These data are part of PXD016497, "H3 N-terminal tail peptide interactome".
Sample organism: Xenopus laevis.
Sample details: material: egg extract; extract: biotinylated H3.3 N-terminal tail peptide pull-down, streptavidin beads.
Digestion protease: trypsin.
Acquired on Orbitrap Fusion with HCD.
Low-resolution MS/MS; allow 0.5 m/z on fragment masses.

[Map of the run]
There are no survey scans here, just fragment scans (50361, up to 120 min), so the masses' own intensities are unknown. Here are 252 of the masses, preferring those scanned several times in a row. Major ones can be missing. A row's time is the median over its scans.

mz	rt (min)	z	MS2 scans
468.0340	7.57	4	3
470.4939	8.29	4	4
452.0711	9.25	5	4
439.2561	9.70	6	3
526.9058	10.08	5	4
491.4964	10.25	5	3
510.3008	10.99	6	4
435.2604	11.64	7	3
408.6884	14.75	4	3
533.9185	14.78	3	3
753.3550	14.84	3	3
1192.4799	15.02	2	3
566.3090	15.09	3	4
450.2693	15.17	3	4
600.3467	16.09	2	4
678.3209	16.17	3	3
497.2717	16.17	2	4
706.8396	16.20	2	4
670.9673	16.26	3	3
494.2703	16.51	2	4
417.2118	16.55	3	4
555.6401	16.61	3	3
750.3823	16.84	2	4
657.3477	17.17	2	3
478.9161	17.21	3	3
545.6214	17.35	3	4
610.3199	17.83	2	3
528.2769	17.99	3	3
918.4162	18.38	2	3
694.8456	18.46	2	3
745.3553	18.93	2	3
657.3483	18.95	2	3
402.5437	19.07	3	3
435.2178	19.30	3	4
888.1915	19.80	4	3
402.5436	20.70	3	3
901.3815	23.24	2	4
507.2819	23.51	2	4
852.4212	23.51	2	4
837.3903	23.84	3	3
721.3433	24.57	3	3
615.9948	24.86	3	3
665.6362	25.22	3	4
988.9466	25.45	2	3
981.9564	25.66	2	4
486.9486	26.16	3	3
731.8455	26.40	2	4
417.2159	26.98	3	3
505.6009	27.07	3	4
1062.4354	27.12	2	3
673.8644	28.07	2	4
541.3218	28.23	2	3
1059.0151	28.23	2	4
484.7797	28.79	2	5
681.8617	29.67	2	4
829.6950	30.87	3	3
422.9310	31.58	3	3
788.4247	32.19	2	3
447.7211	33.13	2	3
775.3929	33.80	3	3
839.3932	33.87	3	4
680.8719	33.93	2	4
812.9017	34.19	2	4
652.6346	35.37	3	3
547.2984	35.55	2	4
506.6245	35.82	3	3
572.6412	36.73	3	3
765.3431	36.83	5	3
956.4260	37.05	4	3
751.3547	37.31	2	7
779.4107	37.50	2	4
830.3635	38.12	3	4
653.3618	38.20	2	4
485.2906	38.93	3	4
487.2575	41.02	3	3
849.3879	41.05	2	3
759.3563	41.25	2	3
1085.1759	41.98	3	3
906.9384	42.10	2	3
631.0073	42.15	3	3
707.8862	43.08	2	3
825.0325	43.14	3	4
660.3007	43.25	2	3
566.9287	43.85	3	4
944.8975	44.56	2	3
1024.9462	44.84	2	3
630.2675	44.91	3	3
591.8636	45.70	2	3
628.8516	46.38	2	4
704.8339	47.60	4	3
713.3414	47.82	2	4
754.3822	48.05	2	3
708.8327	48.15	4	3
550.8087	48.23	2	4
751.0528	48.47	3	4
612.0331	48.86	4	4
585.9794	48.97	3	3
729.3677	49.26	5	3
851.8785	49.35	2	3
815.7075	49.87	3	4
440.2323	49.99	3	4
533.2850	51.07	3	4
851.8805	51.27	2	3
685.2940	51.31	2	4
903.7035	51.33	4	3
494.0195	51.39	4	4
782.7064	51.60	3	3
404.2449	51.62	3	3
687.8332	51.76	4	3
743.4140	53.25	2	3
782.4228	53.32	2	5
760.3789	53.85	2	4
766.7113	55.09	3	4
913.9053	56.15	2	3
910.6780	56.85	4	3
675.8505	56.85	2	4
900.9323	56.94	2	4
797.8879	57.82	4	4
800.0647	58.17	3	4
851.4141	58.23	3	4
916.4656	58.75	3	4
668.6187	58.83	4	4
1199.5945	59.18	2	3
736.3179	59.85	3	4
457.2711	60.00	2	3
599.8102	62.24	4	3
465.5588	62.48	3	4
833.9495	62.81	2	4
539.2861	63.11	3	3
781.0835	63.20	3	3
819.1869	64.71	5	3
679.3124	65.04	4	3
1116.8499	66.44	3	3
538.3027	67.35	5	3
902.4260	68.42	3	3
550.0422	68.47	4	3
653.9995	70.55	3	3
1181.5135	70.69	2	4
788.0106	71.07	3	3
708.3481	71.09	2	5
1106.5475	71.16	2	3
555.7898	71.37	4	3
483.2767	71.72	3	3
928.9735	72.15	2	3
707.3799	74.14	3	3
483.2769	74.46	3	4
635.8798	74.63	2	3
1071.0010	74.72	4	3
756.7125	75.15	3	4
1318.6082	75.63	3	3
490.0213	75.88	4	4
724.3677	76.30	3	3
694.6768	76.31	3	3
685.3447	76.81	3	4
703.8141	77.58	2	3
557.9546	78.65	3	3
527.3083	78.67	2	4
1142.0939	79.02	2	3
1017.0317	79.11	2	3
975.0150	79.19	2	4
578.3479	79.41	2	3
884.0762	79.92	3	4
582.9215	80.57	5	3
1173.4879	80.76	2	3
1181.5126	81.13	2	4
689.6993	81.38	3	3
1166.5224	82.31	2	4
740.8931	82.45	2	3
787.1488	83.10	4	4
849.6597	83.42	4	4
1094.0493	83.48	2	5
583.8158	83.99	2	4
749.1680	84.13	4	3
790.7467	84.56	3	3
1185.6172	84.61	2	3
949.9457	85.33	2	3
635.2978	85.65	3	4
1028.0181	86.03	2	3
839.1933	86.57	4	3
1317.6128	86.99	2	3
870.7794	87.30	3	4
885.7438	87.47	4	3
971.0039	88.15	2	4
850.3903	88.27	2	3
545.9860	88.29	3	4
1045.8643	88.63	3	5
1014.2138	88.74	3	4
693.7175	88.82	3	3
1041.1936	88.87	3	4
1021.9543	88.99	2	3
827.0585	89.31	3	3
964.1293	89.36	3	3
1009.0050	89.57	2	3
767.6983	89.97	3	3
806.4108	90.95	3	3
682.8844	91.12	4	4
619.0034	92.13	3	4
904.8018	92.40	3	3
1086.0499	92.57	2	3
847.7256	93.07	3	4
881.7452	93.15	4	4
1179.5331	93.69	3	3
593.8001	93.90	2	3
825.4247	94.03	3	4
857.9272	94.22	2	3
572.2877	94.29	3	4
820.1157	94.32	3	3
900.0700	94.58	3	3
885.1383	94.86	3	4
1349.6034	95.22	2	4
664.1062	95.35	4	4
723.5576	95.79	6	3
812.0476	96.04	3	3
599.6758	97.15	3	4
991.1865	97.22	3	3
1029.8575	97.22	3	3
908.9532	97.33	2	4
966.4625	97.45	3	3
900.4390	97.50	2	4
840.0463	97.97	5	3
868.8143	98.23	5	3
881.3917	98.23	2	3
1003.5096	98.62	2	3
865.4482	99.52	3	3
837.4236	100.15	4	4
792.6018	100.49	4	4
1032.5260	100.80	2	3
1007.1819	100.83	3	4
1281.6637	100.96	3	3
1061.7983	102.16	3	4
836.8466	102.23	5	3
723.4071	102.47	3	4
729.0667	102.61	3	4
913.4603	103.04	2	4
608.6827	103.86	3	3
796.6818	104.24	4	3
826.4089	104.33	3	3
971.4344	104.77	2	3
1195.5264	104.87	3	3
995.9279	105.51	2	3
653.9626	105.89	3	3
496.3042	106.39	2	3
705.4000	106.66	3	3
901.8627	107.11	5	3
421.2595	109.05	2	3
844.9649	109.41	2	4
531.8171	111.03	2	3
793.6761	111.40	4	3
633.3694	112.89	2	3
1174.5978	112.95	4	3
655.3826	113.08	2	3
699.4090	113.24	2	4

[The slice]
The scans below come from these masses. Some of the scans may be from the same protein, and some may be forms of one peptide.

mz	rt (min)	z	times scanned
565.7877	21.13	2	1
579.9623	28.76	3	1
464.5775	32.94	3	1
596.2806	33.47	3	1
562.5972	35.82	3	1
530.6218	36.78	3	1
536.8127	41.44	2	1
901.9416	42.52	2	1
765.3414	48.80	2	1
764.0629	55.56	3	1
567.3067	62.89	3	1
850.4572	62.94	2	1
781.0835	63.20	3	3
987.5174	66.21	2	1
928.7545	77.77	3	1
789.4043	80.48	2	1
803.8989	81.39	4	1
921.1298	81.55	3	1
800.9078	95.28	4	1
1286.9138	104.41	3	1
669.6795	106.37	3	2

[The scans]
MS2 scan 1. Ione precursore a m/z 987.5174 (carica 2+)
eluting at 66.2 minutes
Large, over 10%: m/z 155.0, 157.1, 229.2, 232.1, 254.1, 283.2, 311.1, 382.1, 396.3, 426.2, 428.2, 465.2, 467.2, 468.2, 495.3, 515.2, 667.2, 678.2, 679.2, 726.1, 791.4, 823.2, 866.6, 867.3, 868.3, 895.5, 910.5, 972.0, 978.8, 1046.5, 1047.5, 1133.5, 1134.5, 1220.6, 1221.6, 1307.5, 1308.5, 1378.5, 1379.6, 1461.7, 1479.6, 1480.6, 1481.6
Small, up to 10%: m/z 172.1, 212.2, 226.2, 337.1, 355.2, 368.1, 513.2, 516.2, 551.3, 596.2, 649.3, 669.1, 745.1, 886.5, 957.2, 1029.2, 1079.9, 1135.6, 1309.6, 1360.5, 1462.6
Interpretation: ALGPGVTASSSPSALYSPVGR
Est. probability: 99%
From: Nuclear pore complex protein Nup133 (XELAEV_18018579mg, A0A974DD84)
Fragment ions: {"a(2)": 157.1, "y(2)": 232.1, "a(4)": 311.1, "a(5)": 368.1, "b(5)": 396.3, "y(4)": 428.2, "a(6)": 467.2, "b(6)": 495.3, "y(5)": 515.2, "y(5)+i": 516.2, "b(7)": 596.2, "b(8)-H2O": 649.3, "b(8)": 667.2, "y(6)": 678.2, "y(7)": 791.4, "y(18)^2": 867.3, "y(19)-H2O^2": 886.5, "y(19)^2": 895.5, "b(11)-H2O": 910.5, "y(10)": 1046.5, "y(10)+i": 1047.5, "y(11)": 1133.5, "y(11)+i": 1134.5, "y(12)": 1220.6, "y(12)+i": 1221.6, "y(13)": 1307.5, "y(13)+i": 1308.5, "y(14)-H2O": 1360.5, "y(14)": 1378.5, "y(14)+i": 1379.6, "y(15)-H2O": 1461.7, "y(15)": 1479.6, "y(15)+i": 1480.6}

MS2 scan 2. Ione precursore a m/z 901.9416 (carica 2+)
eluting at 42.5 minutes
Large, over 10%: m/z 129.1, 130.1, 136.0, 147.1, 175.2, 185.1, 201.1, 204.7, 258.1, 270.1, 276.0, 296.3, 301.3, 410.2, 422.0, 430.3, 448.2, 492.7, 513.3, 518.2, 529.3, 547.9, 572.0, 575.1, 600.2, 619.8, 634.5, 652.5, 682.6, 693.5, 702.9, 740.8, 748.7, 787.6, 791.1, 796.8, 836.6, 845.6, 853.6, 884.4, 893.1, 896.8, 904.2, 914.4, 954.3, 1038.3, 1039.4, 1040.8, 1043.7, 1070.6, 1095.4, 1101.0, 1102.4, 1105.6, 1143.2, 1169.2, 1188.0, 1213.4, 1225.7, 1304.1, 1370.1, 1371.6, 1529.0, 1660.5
Interpretation: [Acetyl]-AALEERELSQEQTEK
Est. probability: 90%
From: FAS-associated factor 2-A (faf2-a, Q6AZH6)
Fragment ions: {"y(1)-H2O": 129.1, "y(1)": 147.1, "b(2)": 185.1, "y(2)-H2O": 258.1, "a(3)": 270.1, "y(2)": 276.0, "y(14)^2": 845.6, "prec-H2O^2": 893.1, "b(8)": 954.3, "b(10)": 1169.2}

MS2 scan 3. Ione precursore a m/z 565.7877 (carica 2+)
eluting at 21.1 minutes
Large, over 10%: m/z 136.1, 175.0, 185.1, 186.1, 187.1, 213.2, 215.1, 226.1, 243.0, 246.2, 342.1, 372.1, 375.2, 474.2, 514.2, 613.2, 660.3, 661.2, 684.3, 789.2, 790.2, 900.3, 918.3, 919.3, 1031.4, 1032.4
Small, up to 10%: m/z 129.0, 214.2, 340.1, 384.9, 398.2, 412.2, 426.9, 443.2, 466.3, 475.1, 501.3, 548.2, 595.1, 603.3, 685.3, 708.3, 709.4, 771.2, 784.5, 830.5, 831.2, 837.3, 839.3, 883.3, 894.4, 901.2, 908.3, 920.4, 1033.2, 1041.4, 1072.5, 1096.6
Interpretation: VLEEGEVEAR
Est. probability: 99%
From: Coiled-coil domain-containing protein 124-A (ccdc124-a, Q68EY7) (or a close relative)
Fragment ions: {"y(1)": 175.0, "a(2)": 185.1, "b(2)": 213.2, "y(2)": 246.2, "b(3)": 342.1, "y(3)": 375.2, "a(4)": 443.2, "y(4)": 474.2, "y(4)+i": 475.1, "y(5)": 603.3, "y(6)": 660.3, "y(6)+i": 661.2, "y(7)-H2O": 771.2, "y(7)": 789.2, "y(7)+i": 790.2, "y(8)-H2O": 900.3, "y(8)-H2O+i": 901.2, "y(8)": 918.3, "y(9)": 1031.4}

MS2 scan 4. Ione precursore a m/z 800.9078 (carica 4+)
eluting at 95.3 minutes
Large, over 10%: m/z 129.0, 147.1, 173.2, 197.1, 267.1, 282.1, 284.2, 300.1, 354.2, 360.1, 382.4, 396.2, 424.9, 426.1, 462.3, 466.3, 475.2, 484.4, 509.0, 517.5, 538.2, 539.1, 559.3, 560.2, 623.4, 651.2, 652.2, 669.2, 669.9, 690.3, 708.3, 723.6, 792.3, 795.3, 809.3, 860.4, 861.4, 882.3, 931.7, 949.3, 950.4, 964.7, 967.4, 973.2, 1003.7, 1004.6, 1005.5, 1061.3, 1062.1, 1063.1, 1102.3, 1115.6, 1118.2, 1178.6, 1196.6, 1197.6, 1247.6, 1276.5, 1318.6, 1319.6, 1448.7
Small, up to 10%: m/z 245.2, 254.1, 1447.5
Interpretation: HESAILGTGTIDPFDEAKESEIGLMPTTIK
Est. probability: 99%
From: Uncharacterized protein (XELAEV_18029756mg, A0A974CTV5)
Fragment ions: {"y(1)-H2O": 129.0, "y(1)": 147.1, "b(2)": 267.1, "y(4)": 462.3, "b(10)^2": 484.4, "b(5)": 538.2, "b(5)+i": 539.1, "y(5)": 559.3, "y(5)+i": 560.2, "b(6)": 651.2, "b(6)+i": 652.2, "y(6)": 690.3, "b(7)": 708.3, "b(8)": 809.3, "y(8)": 860.4, "b(10)-H2O": 949.3, "b(10)": 967.4, "y(18)^2": 1003.7, "y(19)^2": 1061.3, "y(22)^2": 1196.6, "y(12)": 1318.6}

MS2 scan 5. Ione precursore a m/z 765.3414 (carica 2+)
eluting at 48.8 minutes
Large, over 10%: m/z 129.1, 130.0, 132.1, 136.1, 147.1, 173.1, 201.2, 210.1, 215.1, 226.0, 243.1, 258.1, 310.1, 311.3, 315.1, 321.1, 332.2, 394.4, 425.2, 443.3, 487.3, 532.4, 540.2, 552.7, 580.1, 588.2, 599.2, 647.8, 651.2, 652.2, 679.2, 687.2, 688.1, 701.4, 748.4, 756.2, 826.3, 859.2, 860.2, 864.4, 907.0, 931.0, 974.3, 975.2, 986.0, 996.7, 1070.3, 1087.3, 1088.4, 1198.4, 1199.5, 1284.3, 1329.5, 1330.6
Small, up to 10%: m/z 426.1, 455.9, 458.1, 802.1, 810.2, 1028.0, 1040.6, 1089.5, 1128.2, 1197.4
Interpretation: TVNQIDGDFDDYK
Est. probability: 99%
From: ATP-binding cassette sub-family F member 1 (abcf1.L, Q66J73)
Fragment ions: {"y(1)-H2O": 129.1, "imm Y": 136.1, "y(1)": 147.1, "a(2)": 173.1, "b(2)": 201.2, "y(2)": 310.1, "b(3)": 315.1, "y(3) or b(4)-H2O": 425.2, "b(4)": 443.3, "y(4)": 540.2, "y(5)": 687.2, "y(5)+i": 688.1, "prec-H2O^2": 756.2, "b(8)-NH3": 826.3, "y(7)": 859.2, "y(7)+i": 860.2, "y(8)": 974.3, "y(8)+i": 975.2, "y(9)-NH3": 1070.3, "y(9)": 1087.3, "y(9)+i": 1088.4, "y(10)-H2O": 1197.4, "y(11)": 1329.5}

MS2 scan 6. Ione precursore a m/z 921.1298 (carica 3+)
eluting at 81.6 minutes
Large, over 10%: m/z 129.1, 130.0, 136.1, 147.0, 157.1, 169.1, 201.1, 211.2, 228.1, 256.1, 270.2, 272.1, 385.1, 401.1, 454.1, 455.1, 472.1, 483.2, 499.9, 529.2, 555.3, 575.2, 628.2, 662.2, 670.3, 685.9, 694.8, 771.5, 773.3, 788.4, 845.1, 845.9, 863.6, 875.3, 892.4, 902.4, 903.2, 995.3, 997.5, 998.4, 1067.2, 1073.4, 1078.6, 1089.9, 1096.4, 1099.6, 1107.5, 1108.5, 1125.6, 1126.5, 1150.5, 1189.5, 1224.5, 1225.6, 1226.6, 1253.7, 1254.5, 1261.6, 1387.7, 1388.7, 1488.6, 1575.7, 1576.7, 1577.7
Interpretation: VGVEDASDSVNISTYVQPHTTVAMLK
Est. probability: 99%
From: RanBP-type and C3HC4-type zinc finger-containing protein 1 (LOC108695474, A0A8J1L4Y5)
Fragment ions: {"a(2) or y(1)-H2O": 129.1, "imm Y": 136.1, "y(1)": 147.0, "b(2)": 157.1, "a(3)": 228.1, "b(3)": 256.1, "b(4)": 385.1, "y(6)": 662.2, "b(8)": 773.3, "y(14)^2": 788.4, "y(15)^2": 845.1, "y(16)^2": 902.4, "y(18)^2": 995.3, "y(9)": 997.5, "b(11)": 1073.4, "y(20)^2": 1096.4, "y(10)-H2O": 1107.5, "y(10)": 1125.6, "b(22)^2": 1150.5, "y(22)^2": 1189.5, "y(11)": 1224.5, "y(11)+i": 1225.6, "y(23)^2": 1253.7, "y(12)": 1387.7, "y(12)+i": 1388.7, "y(13)": 1488.6, "y(14)": 1575.7}

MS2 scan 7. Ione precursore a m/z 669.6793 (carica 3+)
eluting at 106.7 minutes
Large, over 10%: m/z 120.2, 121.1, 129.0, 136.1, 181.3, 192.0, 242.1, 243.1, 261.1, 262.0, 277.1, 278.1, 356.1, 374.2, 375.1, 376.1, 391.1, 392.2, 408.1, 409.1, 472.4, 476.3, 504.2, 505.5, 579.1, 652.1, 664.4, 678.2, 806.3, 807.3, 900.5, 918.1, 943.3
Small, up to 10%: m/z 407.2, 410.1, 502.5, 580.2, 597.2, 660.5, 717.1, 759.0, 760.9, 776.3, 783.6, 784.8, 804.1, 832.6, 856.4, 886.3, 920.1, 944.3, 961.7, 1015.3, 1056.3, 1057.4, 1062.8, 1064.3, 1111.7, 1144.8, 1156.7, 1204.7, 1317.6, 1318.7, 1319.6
Interpretation: AHSFFVDFLHQVGLFSR
Est. probability: 99%
From: Nuclear pore complex protein Nup133 (XELAEV_18018579mg, A0A974DD84)
Fragment ions: {"y(2)": 262.0, "y(3)-H2O": 391.1, "y(3)": 409.1, "y(8)^2": 472.4, "b(8)^2": 476.3, "y(5)": 579.1, "y(6)": 678.2, "a(7)": 776.3, "b(7)": 804.1, "y(7)": 806.3, "y(7)+i": 807.3, "y(14)^2": 856.4, "y(15)^2": 900.5, "y(8)": 943.3, "y(8)+i": 944.3, "y(9)": 1056.3, "b(9)": 1064.3, "y(11)": 1318.7}

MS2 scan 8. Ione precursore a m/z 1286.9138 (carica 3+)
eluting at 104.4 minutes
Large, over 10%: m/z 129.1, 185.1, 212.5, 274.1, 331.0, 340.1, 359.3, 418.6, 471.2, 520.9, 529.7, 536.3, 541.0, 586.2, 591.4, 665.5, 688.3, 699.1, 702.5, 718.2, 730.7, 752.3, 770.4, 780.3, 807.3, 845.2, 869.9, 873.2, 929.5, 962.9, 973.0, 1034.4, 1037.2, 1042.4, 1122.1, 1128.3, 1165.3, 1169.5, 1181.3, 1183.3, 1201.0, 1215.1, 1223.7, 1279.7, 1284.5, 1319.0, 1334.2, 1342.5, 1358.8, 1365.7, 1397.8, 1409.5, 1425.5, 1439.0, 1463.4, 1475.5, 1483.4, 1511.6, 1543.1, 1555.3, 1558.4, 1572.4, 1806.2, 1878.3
Interpretation: unknown

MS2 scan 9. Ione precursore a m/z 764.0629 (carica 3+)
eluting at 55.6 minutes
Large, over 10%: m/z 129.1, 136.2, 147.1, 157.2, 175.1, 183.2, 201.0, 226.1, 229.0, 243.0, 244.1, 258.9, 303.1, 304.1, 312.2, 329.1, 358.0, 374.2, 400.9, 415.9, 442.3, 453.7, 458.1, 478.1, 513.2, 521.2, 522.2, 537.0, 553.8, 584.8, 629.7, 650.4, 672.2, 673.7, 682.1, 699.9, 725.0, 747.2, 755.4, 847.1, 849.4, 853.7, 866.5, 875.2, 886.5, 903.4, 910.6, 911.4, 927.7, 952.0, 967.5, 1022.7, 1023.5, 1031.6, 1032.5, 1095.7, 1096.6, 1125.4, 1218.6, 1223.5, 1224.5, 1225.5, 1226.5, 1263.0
Interpretation: VEEIAEQEHFLLHQETLPK
Est. probability: 99%
From: Nuclear pore complex protein Nup133 (XELAEV_18018579mg, A0A974DD84)
Fragment ions: {"y(1)-H2O": 129.1, "y(1)": 147.1, "a(2)": 201.0, "y(2)-H2O": 226.1, "b(2)": 229.0, "y(2)": 244.1, "b(3)": 358.0, "y(4)": 458.1, "y(11)^2 or y(17)-H2O^3": 682.1, "y(14)^2": 875.2, "y(15)^2": 910.6, "b(16)^2 or y(16)^2": 967.5, "y(17)-H2O^2": 1022.7, "y(17)^2": 1031.6}

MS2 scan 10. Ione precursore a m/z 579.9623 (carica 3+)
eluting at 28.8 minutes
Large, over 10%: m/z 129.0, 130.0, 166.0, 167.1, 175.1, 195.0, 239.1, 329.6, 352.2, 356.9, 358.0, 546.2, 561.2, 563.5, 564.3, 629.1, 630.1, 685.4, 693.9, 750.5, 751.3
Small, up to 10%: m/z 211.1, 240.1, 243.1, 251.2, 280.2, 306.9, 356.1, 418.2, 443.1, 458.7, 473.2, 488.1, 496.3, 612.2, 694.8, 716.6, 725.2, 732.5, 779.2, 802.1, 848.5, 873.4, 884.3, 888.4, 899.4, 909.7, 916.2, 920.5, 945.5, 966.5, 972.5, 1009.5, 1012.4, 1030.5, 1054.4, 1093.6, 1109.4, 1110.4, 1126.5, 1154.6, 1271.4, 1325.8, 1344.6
Interpretation: THLEMPLEENVNRR
Est. probability: 99%
From: Coiled-coil domain-containing protein 124-A (ccdc124-a, Q68EY7)
Fragment ions: {"y(2)^2": 166.0, "y(1)": 175.1, "a(2)": 211.1, "b(2)": 239.1, "y(5)^2": 329.6, "b(3)": 352.2, "y(7)^2": 458.7, "y(13)^3": 546.2, "b(5)": 612.2, "y(10)^2": 629.1, "y(11)^2": 693.9, "y(12)^2": 750.5, "y(7)-NH3": 899.4, "y(9)": 1126.5}

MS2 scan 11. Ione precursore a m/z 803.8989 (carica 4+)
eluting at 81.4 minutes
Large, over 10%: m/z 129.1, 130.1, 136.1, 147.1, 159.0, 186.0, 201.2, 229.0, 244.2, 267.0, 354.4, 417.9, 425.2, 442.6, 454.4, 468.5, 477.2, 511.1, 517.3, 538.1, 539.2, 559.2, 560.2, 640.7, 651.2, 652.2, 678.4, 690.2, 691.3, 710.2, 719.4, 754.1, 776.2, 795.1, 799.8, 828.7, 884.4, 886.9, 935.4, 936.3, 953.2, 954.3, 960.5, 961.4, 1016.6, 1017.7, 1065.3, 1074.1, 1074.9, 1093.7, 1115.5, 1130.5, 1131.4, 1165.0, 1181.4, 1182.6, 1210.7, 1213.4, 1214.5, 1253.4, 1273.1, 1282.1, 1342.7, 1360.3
Interpretation: HESAILGSGTIDLFDDAKESEIGHMPTTIK
Est. probability: 99%
From: a variant or close relative of Uncharacterized protein (XELAEV_18029756mg, A0A974CTV5)
Fragment ions: {"y(1)": 147.1, "b(2)": 267.0, "b(4)": 425.2, "y(8)^2": 442.6, "b(10)^2": 477.2, "b(5)": 538.1, "y(5)": 559.2, "y(5)+i": 560.2, "b(6)": 651.2, "y(6)": 690.2, "y(20)^3": 754.1, "y(15)^2": 828.7, "y(8)": 884.4, "y(16)^2": 886.9, "b(10)-H2O": 935.4, "b(10)-H2O+i": 936.3, "y(18)^2": 1016.6, "y(19)^2": 1074.1, "y(20)^2": 1130.5, "b(22)^2": 1165.0, "b(12)": 1181.4, "b(12)+i": 1182.6, "y(11)": 1213.4, "y(11)+i": 1214.5}

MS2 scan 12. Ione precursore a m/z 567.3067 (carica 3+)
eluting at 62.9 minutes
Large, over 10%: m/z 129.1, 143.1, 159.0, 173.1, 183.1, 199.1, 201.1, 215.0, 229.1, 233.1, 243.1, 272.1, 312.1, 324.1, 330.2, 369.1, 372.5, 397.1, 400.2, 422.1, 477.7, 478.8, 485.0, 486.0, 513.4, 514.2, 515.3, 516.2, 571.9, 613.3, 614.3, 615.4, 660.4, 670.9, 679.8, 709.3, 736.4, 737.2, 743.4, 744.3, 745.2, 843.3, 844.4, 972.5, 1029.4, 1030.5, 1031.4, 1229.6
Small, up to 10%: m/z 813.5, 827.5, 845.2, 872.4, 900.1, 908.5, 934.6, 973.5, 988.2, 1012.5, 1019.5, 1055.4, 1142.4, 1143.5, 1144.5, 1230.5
Interpretation: EVLESLGEVMVNKPR
Est. probability: 99%
From: ATP-binding cassette sub-family F member 1 (abcf1.L, Q66J73)
Fragment ions: {"a(2)": 201.1, "b(2)": 229.1, "y(2)": 272.1, "b(3)-H2O": 324.1, "y(6)^2": 372.5, "y(3)": 400.2, "y(7)^2": 422.1, "y(8)-H2O^2": 477.7, "b(9)^2": 478.8, "y(4)": 514.2, "y(9)^2": 515.3, "y(10)^2": 571.9, "y(5)": 613.3, "y(11)^2": 615.4, "y(12)-H2O^2": 670.9, "y(12)^2": 679.8, "y(13)^2": 736.4, "y(6)": 744.3, "y(6)+i": 745.2, "y(7)": 843.3, "y(8)": 972.5, "y(8)+i": 973.5, "y(9)-NH3": 1012.5, "y(9)": 1029.4, "y(9)+i": 1030.5, "y(10)": 1142.4, "y(10)+i": 1143.5, "y(11)": 1229.6, "y(11)+i": 1230.5}

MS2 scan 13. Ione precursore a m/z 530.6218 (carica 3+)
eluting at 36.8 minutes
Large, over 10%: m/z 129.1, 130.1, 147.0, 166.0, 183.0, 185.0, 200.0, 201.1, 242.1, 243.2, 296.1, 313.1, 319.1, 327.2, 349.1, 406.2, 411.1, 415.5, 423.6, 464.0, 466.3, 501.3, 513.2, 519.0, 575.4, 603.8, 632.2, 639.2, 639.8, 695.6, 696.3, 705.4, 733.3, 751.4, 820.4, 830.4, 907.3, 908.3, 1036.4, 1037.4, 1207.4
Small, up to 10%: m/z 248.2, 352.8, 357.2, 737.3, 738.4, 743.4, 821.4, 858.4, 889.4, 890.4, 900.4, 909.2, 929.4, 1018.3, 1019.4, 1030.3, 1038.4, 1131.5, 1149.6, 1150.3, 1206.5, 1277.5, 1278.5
Interpretation: AQIAGLESSLRDTTK
Est. probability: 99%
From: Lamin-B3 (lmnb3.L, P10999)
Fragment ions: {"y(1)-H2O": 129.1, "y(1)": 147.0, "b(2)-NH3": 183.0, "b(2)": 200.0, "y(2)": 248.2, "b(3)-NH3": 296.1, "b(3)": 313.1, "y(3)": 349.1, "y(7)^2": 411.1, "y(4)": 464.0, "y(9)^2": 519.0, "y(10)^2": 575.4, "y(11)^2": 603.8, "y(12)^2": 639.2, "y(13)^2": 696.3, "y(6)": 733.3, "y(7)": 820.4, "y(7)+i": 821.4, "y(8)-H2O": 889.4, "y(8)-NH3": 890.4, "y(8)": 907.3, "y(8)+i": 908.3, "y(9)-H2O": 1018.3, "y(9)-NH3": 1019.4, "y(9)": 1036.4, "y(9)+i": 1037.4, "y(10)-H2O": 1131.5, "y(10)": 1149.6, "y(11)": 1206.5, "y(12)": 1277.5, "y(12)+i": 1278.5}

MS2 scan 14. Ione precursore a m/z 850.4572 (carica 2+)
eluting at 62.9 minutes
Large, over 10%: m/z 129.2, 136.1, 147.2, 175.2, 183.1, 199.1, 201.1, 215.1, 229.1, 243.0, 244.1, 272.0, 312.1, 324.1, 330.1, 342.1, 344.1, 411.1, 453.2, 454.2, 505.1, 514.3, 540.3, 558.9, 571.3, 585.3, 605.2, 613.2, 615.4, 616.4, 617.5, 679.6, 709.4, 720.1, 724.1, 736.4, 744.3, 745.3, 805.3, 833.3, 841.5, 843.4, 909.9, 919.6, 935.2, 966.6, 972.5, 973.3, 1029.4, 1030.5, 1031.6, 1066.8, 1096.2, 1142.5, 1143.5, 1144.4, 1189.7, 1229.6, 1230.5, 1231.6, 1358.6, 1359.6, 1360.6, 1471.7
Same neutral mass as scan 12, in a different charge state and at about the same time. Shared peaks include that scan's y(6), y(7), y(8), y(9), y(10), y(11), y(11)^2 and y(13)^2.
Interpretation: EVLESLGEVMVNKPR
Est. probability: 99%
From: ATP-binding cassette sub-family F member 1 (abcf1.L, Q66J73)
Fragment ions: {"y(1)": 175.2, "a(2)": 201.1, "b(2)": 229.1, "y(2)": 272.0, "b(3)-H2O": 324.1, "b(3)": 342.1, "b(4)-H2O": 453.2, "y(4)": 514.3, "y(5)": 613.2, "y(11)^2": 615.4, "y(13)^2": 736.4, "y(6)": 744.3, "y(6)+i": 745.3, "prec-H2O^2": 841.5, "y(7)": 843.4, "y(8)": 972.5, "y(9)": 1029.4, "y(9)+i": 1030.5, "y(10)": 1142.5, "y(10)+i": 1143.5, "y(11)": 1229.6, "y(11)+i": 1230.5, "y(12)": 1358.6, "y(12)+i": 1359.6, "y(13)": 1471.7}

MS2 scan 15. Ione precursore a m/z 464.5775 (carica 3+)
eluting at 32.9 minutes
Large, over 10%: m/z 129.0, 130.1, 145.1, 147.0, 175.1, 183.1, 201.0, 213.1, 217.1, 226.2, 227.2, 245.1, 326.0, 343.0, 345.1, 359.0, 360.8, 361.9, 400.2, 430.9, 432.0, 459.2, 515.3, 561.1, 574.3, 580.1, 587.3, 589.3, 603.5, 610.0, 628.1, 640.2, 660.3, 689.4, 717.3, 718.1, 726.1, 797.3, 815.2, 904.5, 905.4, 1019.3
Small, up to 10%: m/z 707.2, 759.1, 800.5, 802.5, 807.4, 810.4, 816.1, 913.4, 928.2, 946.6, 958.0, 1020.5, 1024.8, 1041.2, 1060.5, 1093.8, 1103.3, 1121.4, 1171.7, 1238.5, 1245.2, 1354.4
Interpretation: TAAEDPFANLSKK
Est. probability: 99%
From: ATP-binding cassette sub-family F member 1 (abcf1.L, Q66J73)
Fragment ions: {"y(1)-H2O": 129.0, "a(2)": 145.1, "y(1)": 147.0, "b(3)-H2O": 226.2, "y(3)-NH3 or a(4)": 345.1, "y(12)^3": 430.9, "b(9)^2": 459.2, "y(5)": 589.3, "y(6)": 660.3, "y(7)": 807.4, "y(8)": 904.5, "y(9)": 1019.3, "y(9)+i": 1020.5}

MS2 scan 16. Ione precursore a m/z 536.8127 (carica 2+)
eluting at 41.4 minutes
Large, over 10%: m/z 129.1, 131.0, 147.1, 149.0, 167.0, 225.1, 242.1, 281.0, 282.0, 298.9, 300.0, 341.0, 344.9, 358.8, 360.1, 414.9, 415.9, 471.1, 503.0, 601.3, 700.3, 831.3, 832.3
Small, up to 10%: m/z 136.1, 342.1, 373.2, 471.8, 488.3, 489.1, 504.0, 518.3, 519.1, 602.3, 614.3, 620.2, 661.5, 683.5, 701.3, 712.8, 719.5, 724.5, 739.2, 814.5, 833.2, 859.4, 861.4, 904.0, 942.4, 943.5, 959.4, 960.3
Interpretation: LQMVLQAAAK
Est. probability: 99%
From: Uncharacterized protein (XELAEV_18029756mg, A0A974CTV5)
Fragment ions: {"y(1)-H2O": 129.1, "y(1)": 147.1, "b(2)-NH3": 225.1, "b(2)": 242.1, "b(3)": 373.2, "y(5)-NH3": 471.1, "y(5)": 488.3, "y(6)": 601.3, "y(6)+i": 602.3, "y(7)": 700.3, "y(8)": 831.3, "y(8)+i": 832.3, "y(9)-NH3": 942.4}

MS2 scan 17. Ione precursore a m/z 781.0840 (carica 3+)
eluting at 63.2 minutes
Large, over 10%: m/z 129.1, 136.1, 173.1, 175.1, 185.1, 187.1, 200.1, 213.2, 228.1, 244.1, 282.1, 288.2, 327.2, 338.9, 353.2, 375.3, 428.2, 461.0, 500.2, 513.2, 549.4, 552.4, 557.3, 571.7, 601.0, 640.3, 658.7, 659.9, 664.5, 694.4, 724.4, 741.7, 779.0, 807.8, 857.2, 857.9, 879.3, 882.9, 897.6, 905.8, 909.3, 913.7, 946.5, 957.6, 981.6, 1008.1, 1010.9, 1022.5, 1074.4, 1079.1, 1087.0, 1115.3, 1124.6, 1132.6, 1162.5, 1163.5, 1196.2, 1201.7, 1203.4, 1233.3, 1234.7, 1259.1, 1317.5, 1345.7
Interpretation: LASGVAEVNLALEKDDAQQTLR
Est. probability: 99%
From: Ras GTPase-activating-like protein IQGAP2 isoform X1 (iqgap2.L, A0A1L8I203)
Fragment ions: {"y(1)": 175.1, "b(2)": 185.1, "a(3)": 244.1, "y(2)": 288.2, "b(5)": 428.2, "y(4)-NH3": 500.2, "b(11)^2": 513.2, "y(11)^2": 658.7, "y(12)^2": 694.4, "y(14)^2": 807.8, "y(15)^2": 857.9, "y(8)": 946.5, "y(17)^2": 957.6, "y(9)": 1074.4, "y(20)^2": 1079.1, "y(10)": 1203.4}

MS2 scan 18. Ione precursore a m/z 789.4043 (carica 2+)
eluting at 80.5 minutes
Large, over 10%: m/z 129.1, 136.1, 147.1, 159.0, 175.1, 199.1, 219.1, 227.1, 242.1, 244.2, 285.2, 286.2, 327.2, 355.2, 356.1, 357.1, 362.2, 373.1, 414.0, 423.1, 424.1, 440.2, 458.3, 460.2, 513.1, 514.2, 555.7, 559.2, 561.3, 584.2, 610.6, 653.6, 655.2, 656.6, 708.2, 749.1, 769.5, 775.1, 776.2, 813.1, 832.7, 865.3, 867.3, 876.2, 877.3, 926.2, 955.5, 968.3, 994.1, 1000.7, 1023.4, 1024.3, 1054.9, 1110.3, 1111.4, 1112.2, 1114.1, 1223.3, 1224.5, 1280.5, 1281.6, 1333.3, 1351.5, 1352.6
Interpretation: ILAGLSFTPEMQDR
Est. probability: 99%
From: ATP-binding cassette sub-family F member 1 (abcf1.L, Q66J73)
Fragment ions: {"y(1)": 175.1, "a(2)": 199.1, "b(2)": 227.1, "a(4)": 327.2, "b(4)": 355.2, "a(5)": 440.2, "y(9)^2": 555.7, "y(6)": 775.1, "y(6)+i": 776.2, "y(7)": 876.2, "y(7)+i": 877.3, "y(8)": 1023.4, "y(9)": 1110.3, "y(9)+i": 1111.4, "y(11)": 1280.5, "y(11)+i": 1281.6, "y(12)": 1351.5, "y(12)+i": 1352.6}

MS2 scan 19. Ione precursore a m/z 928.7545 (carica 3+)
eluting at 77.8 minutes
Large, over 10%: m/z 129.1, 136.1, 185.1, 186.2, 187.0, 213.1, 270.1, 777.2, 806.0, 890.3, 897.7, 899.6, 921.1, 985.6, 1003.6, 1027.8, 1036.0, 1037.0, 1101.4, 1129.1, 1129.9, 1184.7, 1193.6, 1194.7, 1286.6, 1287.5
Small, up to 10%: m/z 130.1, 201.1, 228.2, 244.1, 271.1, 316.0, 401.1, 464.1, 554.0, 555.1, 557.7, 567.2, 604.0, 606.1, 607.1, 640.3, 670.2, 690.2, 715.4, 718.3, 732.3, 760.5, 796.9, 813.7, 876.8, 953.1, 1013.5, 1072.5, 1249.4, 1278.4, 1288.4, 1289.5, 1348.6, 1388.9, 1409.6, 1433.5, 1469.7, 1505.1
Interpretation: VIGEEGETDEDFVEEEELERQFR
Est. probability: 90%
From: Lamin-B3 (lmnb3.L, P10999)
Fragment ions: {"a(2)": 185.1, "b(2)": 213.1, "b(3)": 270.1, "y(8)^2": 554.0, "b(6)-H2O": 567.2, "y(4)": 606.1, "y(11)^2": 732.3, "y(12)-H2O^2": 796.9, "y(12)^2": 806.0, "y(15)^2": 985.6, "y(16)^2": 1036.0, "y(18)^2": 1129.1, "y(19)-H2O^2": 1184.7, "y(19)^2": 1193.6, "y(20)-H2O^2 or y(20)-NH3^2": 1249.4, "y(21)^2": 1286.6}

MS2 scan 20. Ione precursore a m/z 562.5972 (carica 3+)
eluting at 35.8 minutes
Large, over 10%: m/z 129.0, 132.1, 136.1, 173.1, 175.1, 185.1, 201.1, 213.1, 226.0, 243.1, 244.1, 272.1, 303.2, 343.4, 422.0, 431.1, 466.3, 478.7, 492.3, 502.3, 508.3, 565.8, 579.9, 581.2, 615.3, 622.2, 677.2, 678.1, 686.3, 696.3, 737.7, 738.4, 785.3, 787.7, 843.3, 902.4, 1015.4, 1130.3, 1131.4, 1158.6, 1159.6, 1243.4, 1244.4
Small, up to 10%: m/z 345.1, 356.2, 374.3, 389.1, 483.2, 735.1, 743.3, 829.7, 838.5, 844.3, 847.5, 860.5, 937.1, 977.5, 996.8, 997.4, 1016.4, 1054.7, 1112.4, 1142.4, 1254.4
Compared with scan 5, this peptide measures about 156.10 Da heavier. Shared peaks include scan 5's b(2). Moved by the same mass: scan 5's y(1) to 303.2 (y(2) here), y(2) to 466.3 (y(3) here), y(4) to 696.3 (y(5) here), y(7) to 1015.4 (y(8) here), y(8) to 1130.3 (y(9) here).
Interpretation: TVNQIDGDFDDYKR
Est. probability: 99%
From: ATP-binding cassette sub-family F member 1 (abcf1.L, Q66J73)
Fragment ions: {"imm Y": 136.1, "a(2)": 173.1, "y(1)": 175.1, "b(2)": 201.1, "y(2)": 303.2, "b(8)^2 or y(6)^2": 422.0, "y(3)": 466.3, "y(8)^2": 508.3, "y(9)^2": 565.8, "y(4)": 581.2, "y(10)^2": 622.2, "y(11)-H2O^2": 677.2, "y(11)^2": 686.3, "y(5)": 696.3, "y(12)^2": 743.3, "y(6) or b(8)": 843.3, "y(8)-H2O": 997.4, "y(8)": 1015.4, "y(8)+i": 1016.4, "y(9)-H2O": 1112.4, "y(9)": 1130.3, "y(9)+i": 1131.4, "y(10)": 1243.4}

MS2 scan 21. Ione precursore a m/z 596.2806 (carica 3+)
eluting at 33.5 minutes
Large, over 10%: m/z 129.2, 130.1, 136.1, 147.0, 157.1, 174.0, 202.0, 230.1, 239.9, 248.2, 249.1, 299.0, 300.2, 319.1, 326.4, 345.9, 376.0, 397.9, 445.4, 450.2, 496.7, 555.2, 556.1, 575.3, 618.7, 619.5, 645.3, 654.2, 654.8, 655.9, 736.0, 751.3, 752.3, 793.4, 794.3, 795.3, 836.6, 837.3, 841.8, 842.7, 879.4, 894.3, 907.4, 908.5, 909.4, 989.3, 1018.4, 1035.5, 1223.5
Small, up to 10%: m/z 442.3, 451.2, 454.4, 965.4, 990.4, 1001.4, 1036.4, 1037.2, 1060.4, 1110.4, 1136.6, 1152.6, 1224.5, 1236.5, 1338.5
Interpretation: NSDYASATREEIMATK
Est. probability: 99%
From: Lamin-B3 (lmnb3.L, P10999)
Fragment ions: {"y(1)-H2O": 129.2, "imm Y": 136.1, "y(1)": 147.0, "a(2)": 174.0, "b(2)": 202.0, "y(2)-H2O": 230.1, "y(2)": 248.2, "b(3)-H2O": 299.0, "y(3)": 319.1, "y(4)": 450.2, "y(10)^2": 575.3, "y(11)^2": 618.7, "y(12)-H2O^2": 645.3, "y(12)^2": 654.2, "y(13)^2": 736.0, "y(14)^2": 793.4, "y(15)^2": 837.3, "y(9)-H2O": 1060.4, "y(11)": 1236.5}

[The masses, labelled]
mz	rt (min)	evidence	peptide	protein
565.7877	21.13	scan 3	VLEEGEVEAR	ccdc124-a (or a close relative)
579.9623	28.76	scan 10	THLEMPLEENVNRR	ccdc124-a
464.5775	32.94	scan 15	TAAEDPFANLSKK	abcf1.L
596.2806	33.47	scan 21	NSDYASATREEIMATK	lmnb3.L
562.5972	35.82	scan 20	TVNQIDGDFDDYKR	abcf1.L
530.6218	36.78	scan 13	AQIAGLESSLRDTTK	lmnb3.L
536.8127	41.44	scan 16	LQMVLQAAAK	Uncharacterized protein (A0A974CTV5)
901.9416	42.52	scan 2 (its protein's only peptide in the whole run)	[Acetyl]-AALEERELSQEQTEK	faf2-a (rests on one peptide)
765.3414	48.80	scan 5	TVNQIDGDFDDYK	abcf1.L
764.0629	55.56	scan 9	VEEIAEQEHFLLHQETLPK	Nuclear pore complex protein Nup133 (A0A974DD84)
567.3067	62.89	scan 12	EVLESLGEVMVNKPR	abcf1.L
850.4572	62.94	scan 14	EVLESLGEVMVNKPR	abcf1.L
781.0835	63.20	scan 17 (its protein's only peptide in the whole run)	LASGVAEVNLALEKDDAQQTLR	iqgap2.L (rests on one peptide)
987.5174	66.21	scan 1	ALGPGVTASSSPSALYSPVGR	Nuclear pore complex protein Nup133 (A0A974DD84)
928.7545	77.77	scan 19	VIGEEGETDEDFVEEEELERQFR	lmnb3.L
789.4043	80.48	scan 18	ILAGLSFTPEMQDR	abcf1.L
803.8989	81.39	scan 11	HESAILGSGTIDLFDDAKESEIGHMPTTIK	a variant or close relative of Uncharacterized protein (A0A974CTV5)
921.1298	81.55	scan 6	VGVEDASDSVNISTYVQPHTTVAMLK	RanBP-type and C3HC4-type zinc finger-containing protein 1 (A0A8J1L4Y5)
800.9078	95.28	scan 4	HESAILGTGTIDPFDEAKESEIGLMPTTIK	Uncharacterized protein (A0A974CTV5)
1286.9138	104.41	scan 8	unassigned	-
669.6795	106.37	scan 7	AHSFFVDFLHQVGLFSR	Nuclear pore complex protein Nup133 (A0A974DD84)

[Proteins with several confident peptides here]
- Scans 1, 7 and 9: 3 peptides of Nuclear pore complex protein Nup133 (XELAEV_18018579mg, A0A974DD84). These scans cover residues 27-47, 593-609 and 976-994 of its 1140 residues.
- Scans 3 and 10: 2 peptides of Coiled-coil domain-containing protein 124-A (ccdc124-a, Q68EY7). These scans cover residues 118-141 of its 217 residues. 1 of the peptides could also come from a close relative.
- Scans 4, 11 and 16: 3 peptides of Uncharacterized protein (XELAEV_18029756mg, A0A974CTV5) or of its close relatives.
- Scans 5, 12, 14, 15, 18 and 20: 5 peptides of ATP-binding cassette sub-family F member 1 (abcf1.L, Q66J73). These scans cover residues 285-297, 475-488 and 857-885 of its 888 residues.
- Scans 13, 19 and 21: 3 peptides of Lamin-B3 (lmnb3.L, P10999). These scans cover residues 166-180, 280-295 and 547-569 of its 583 residues.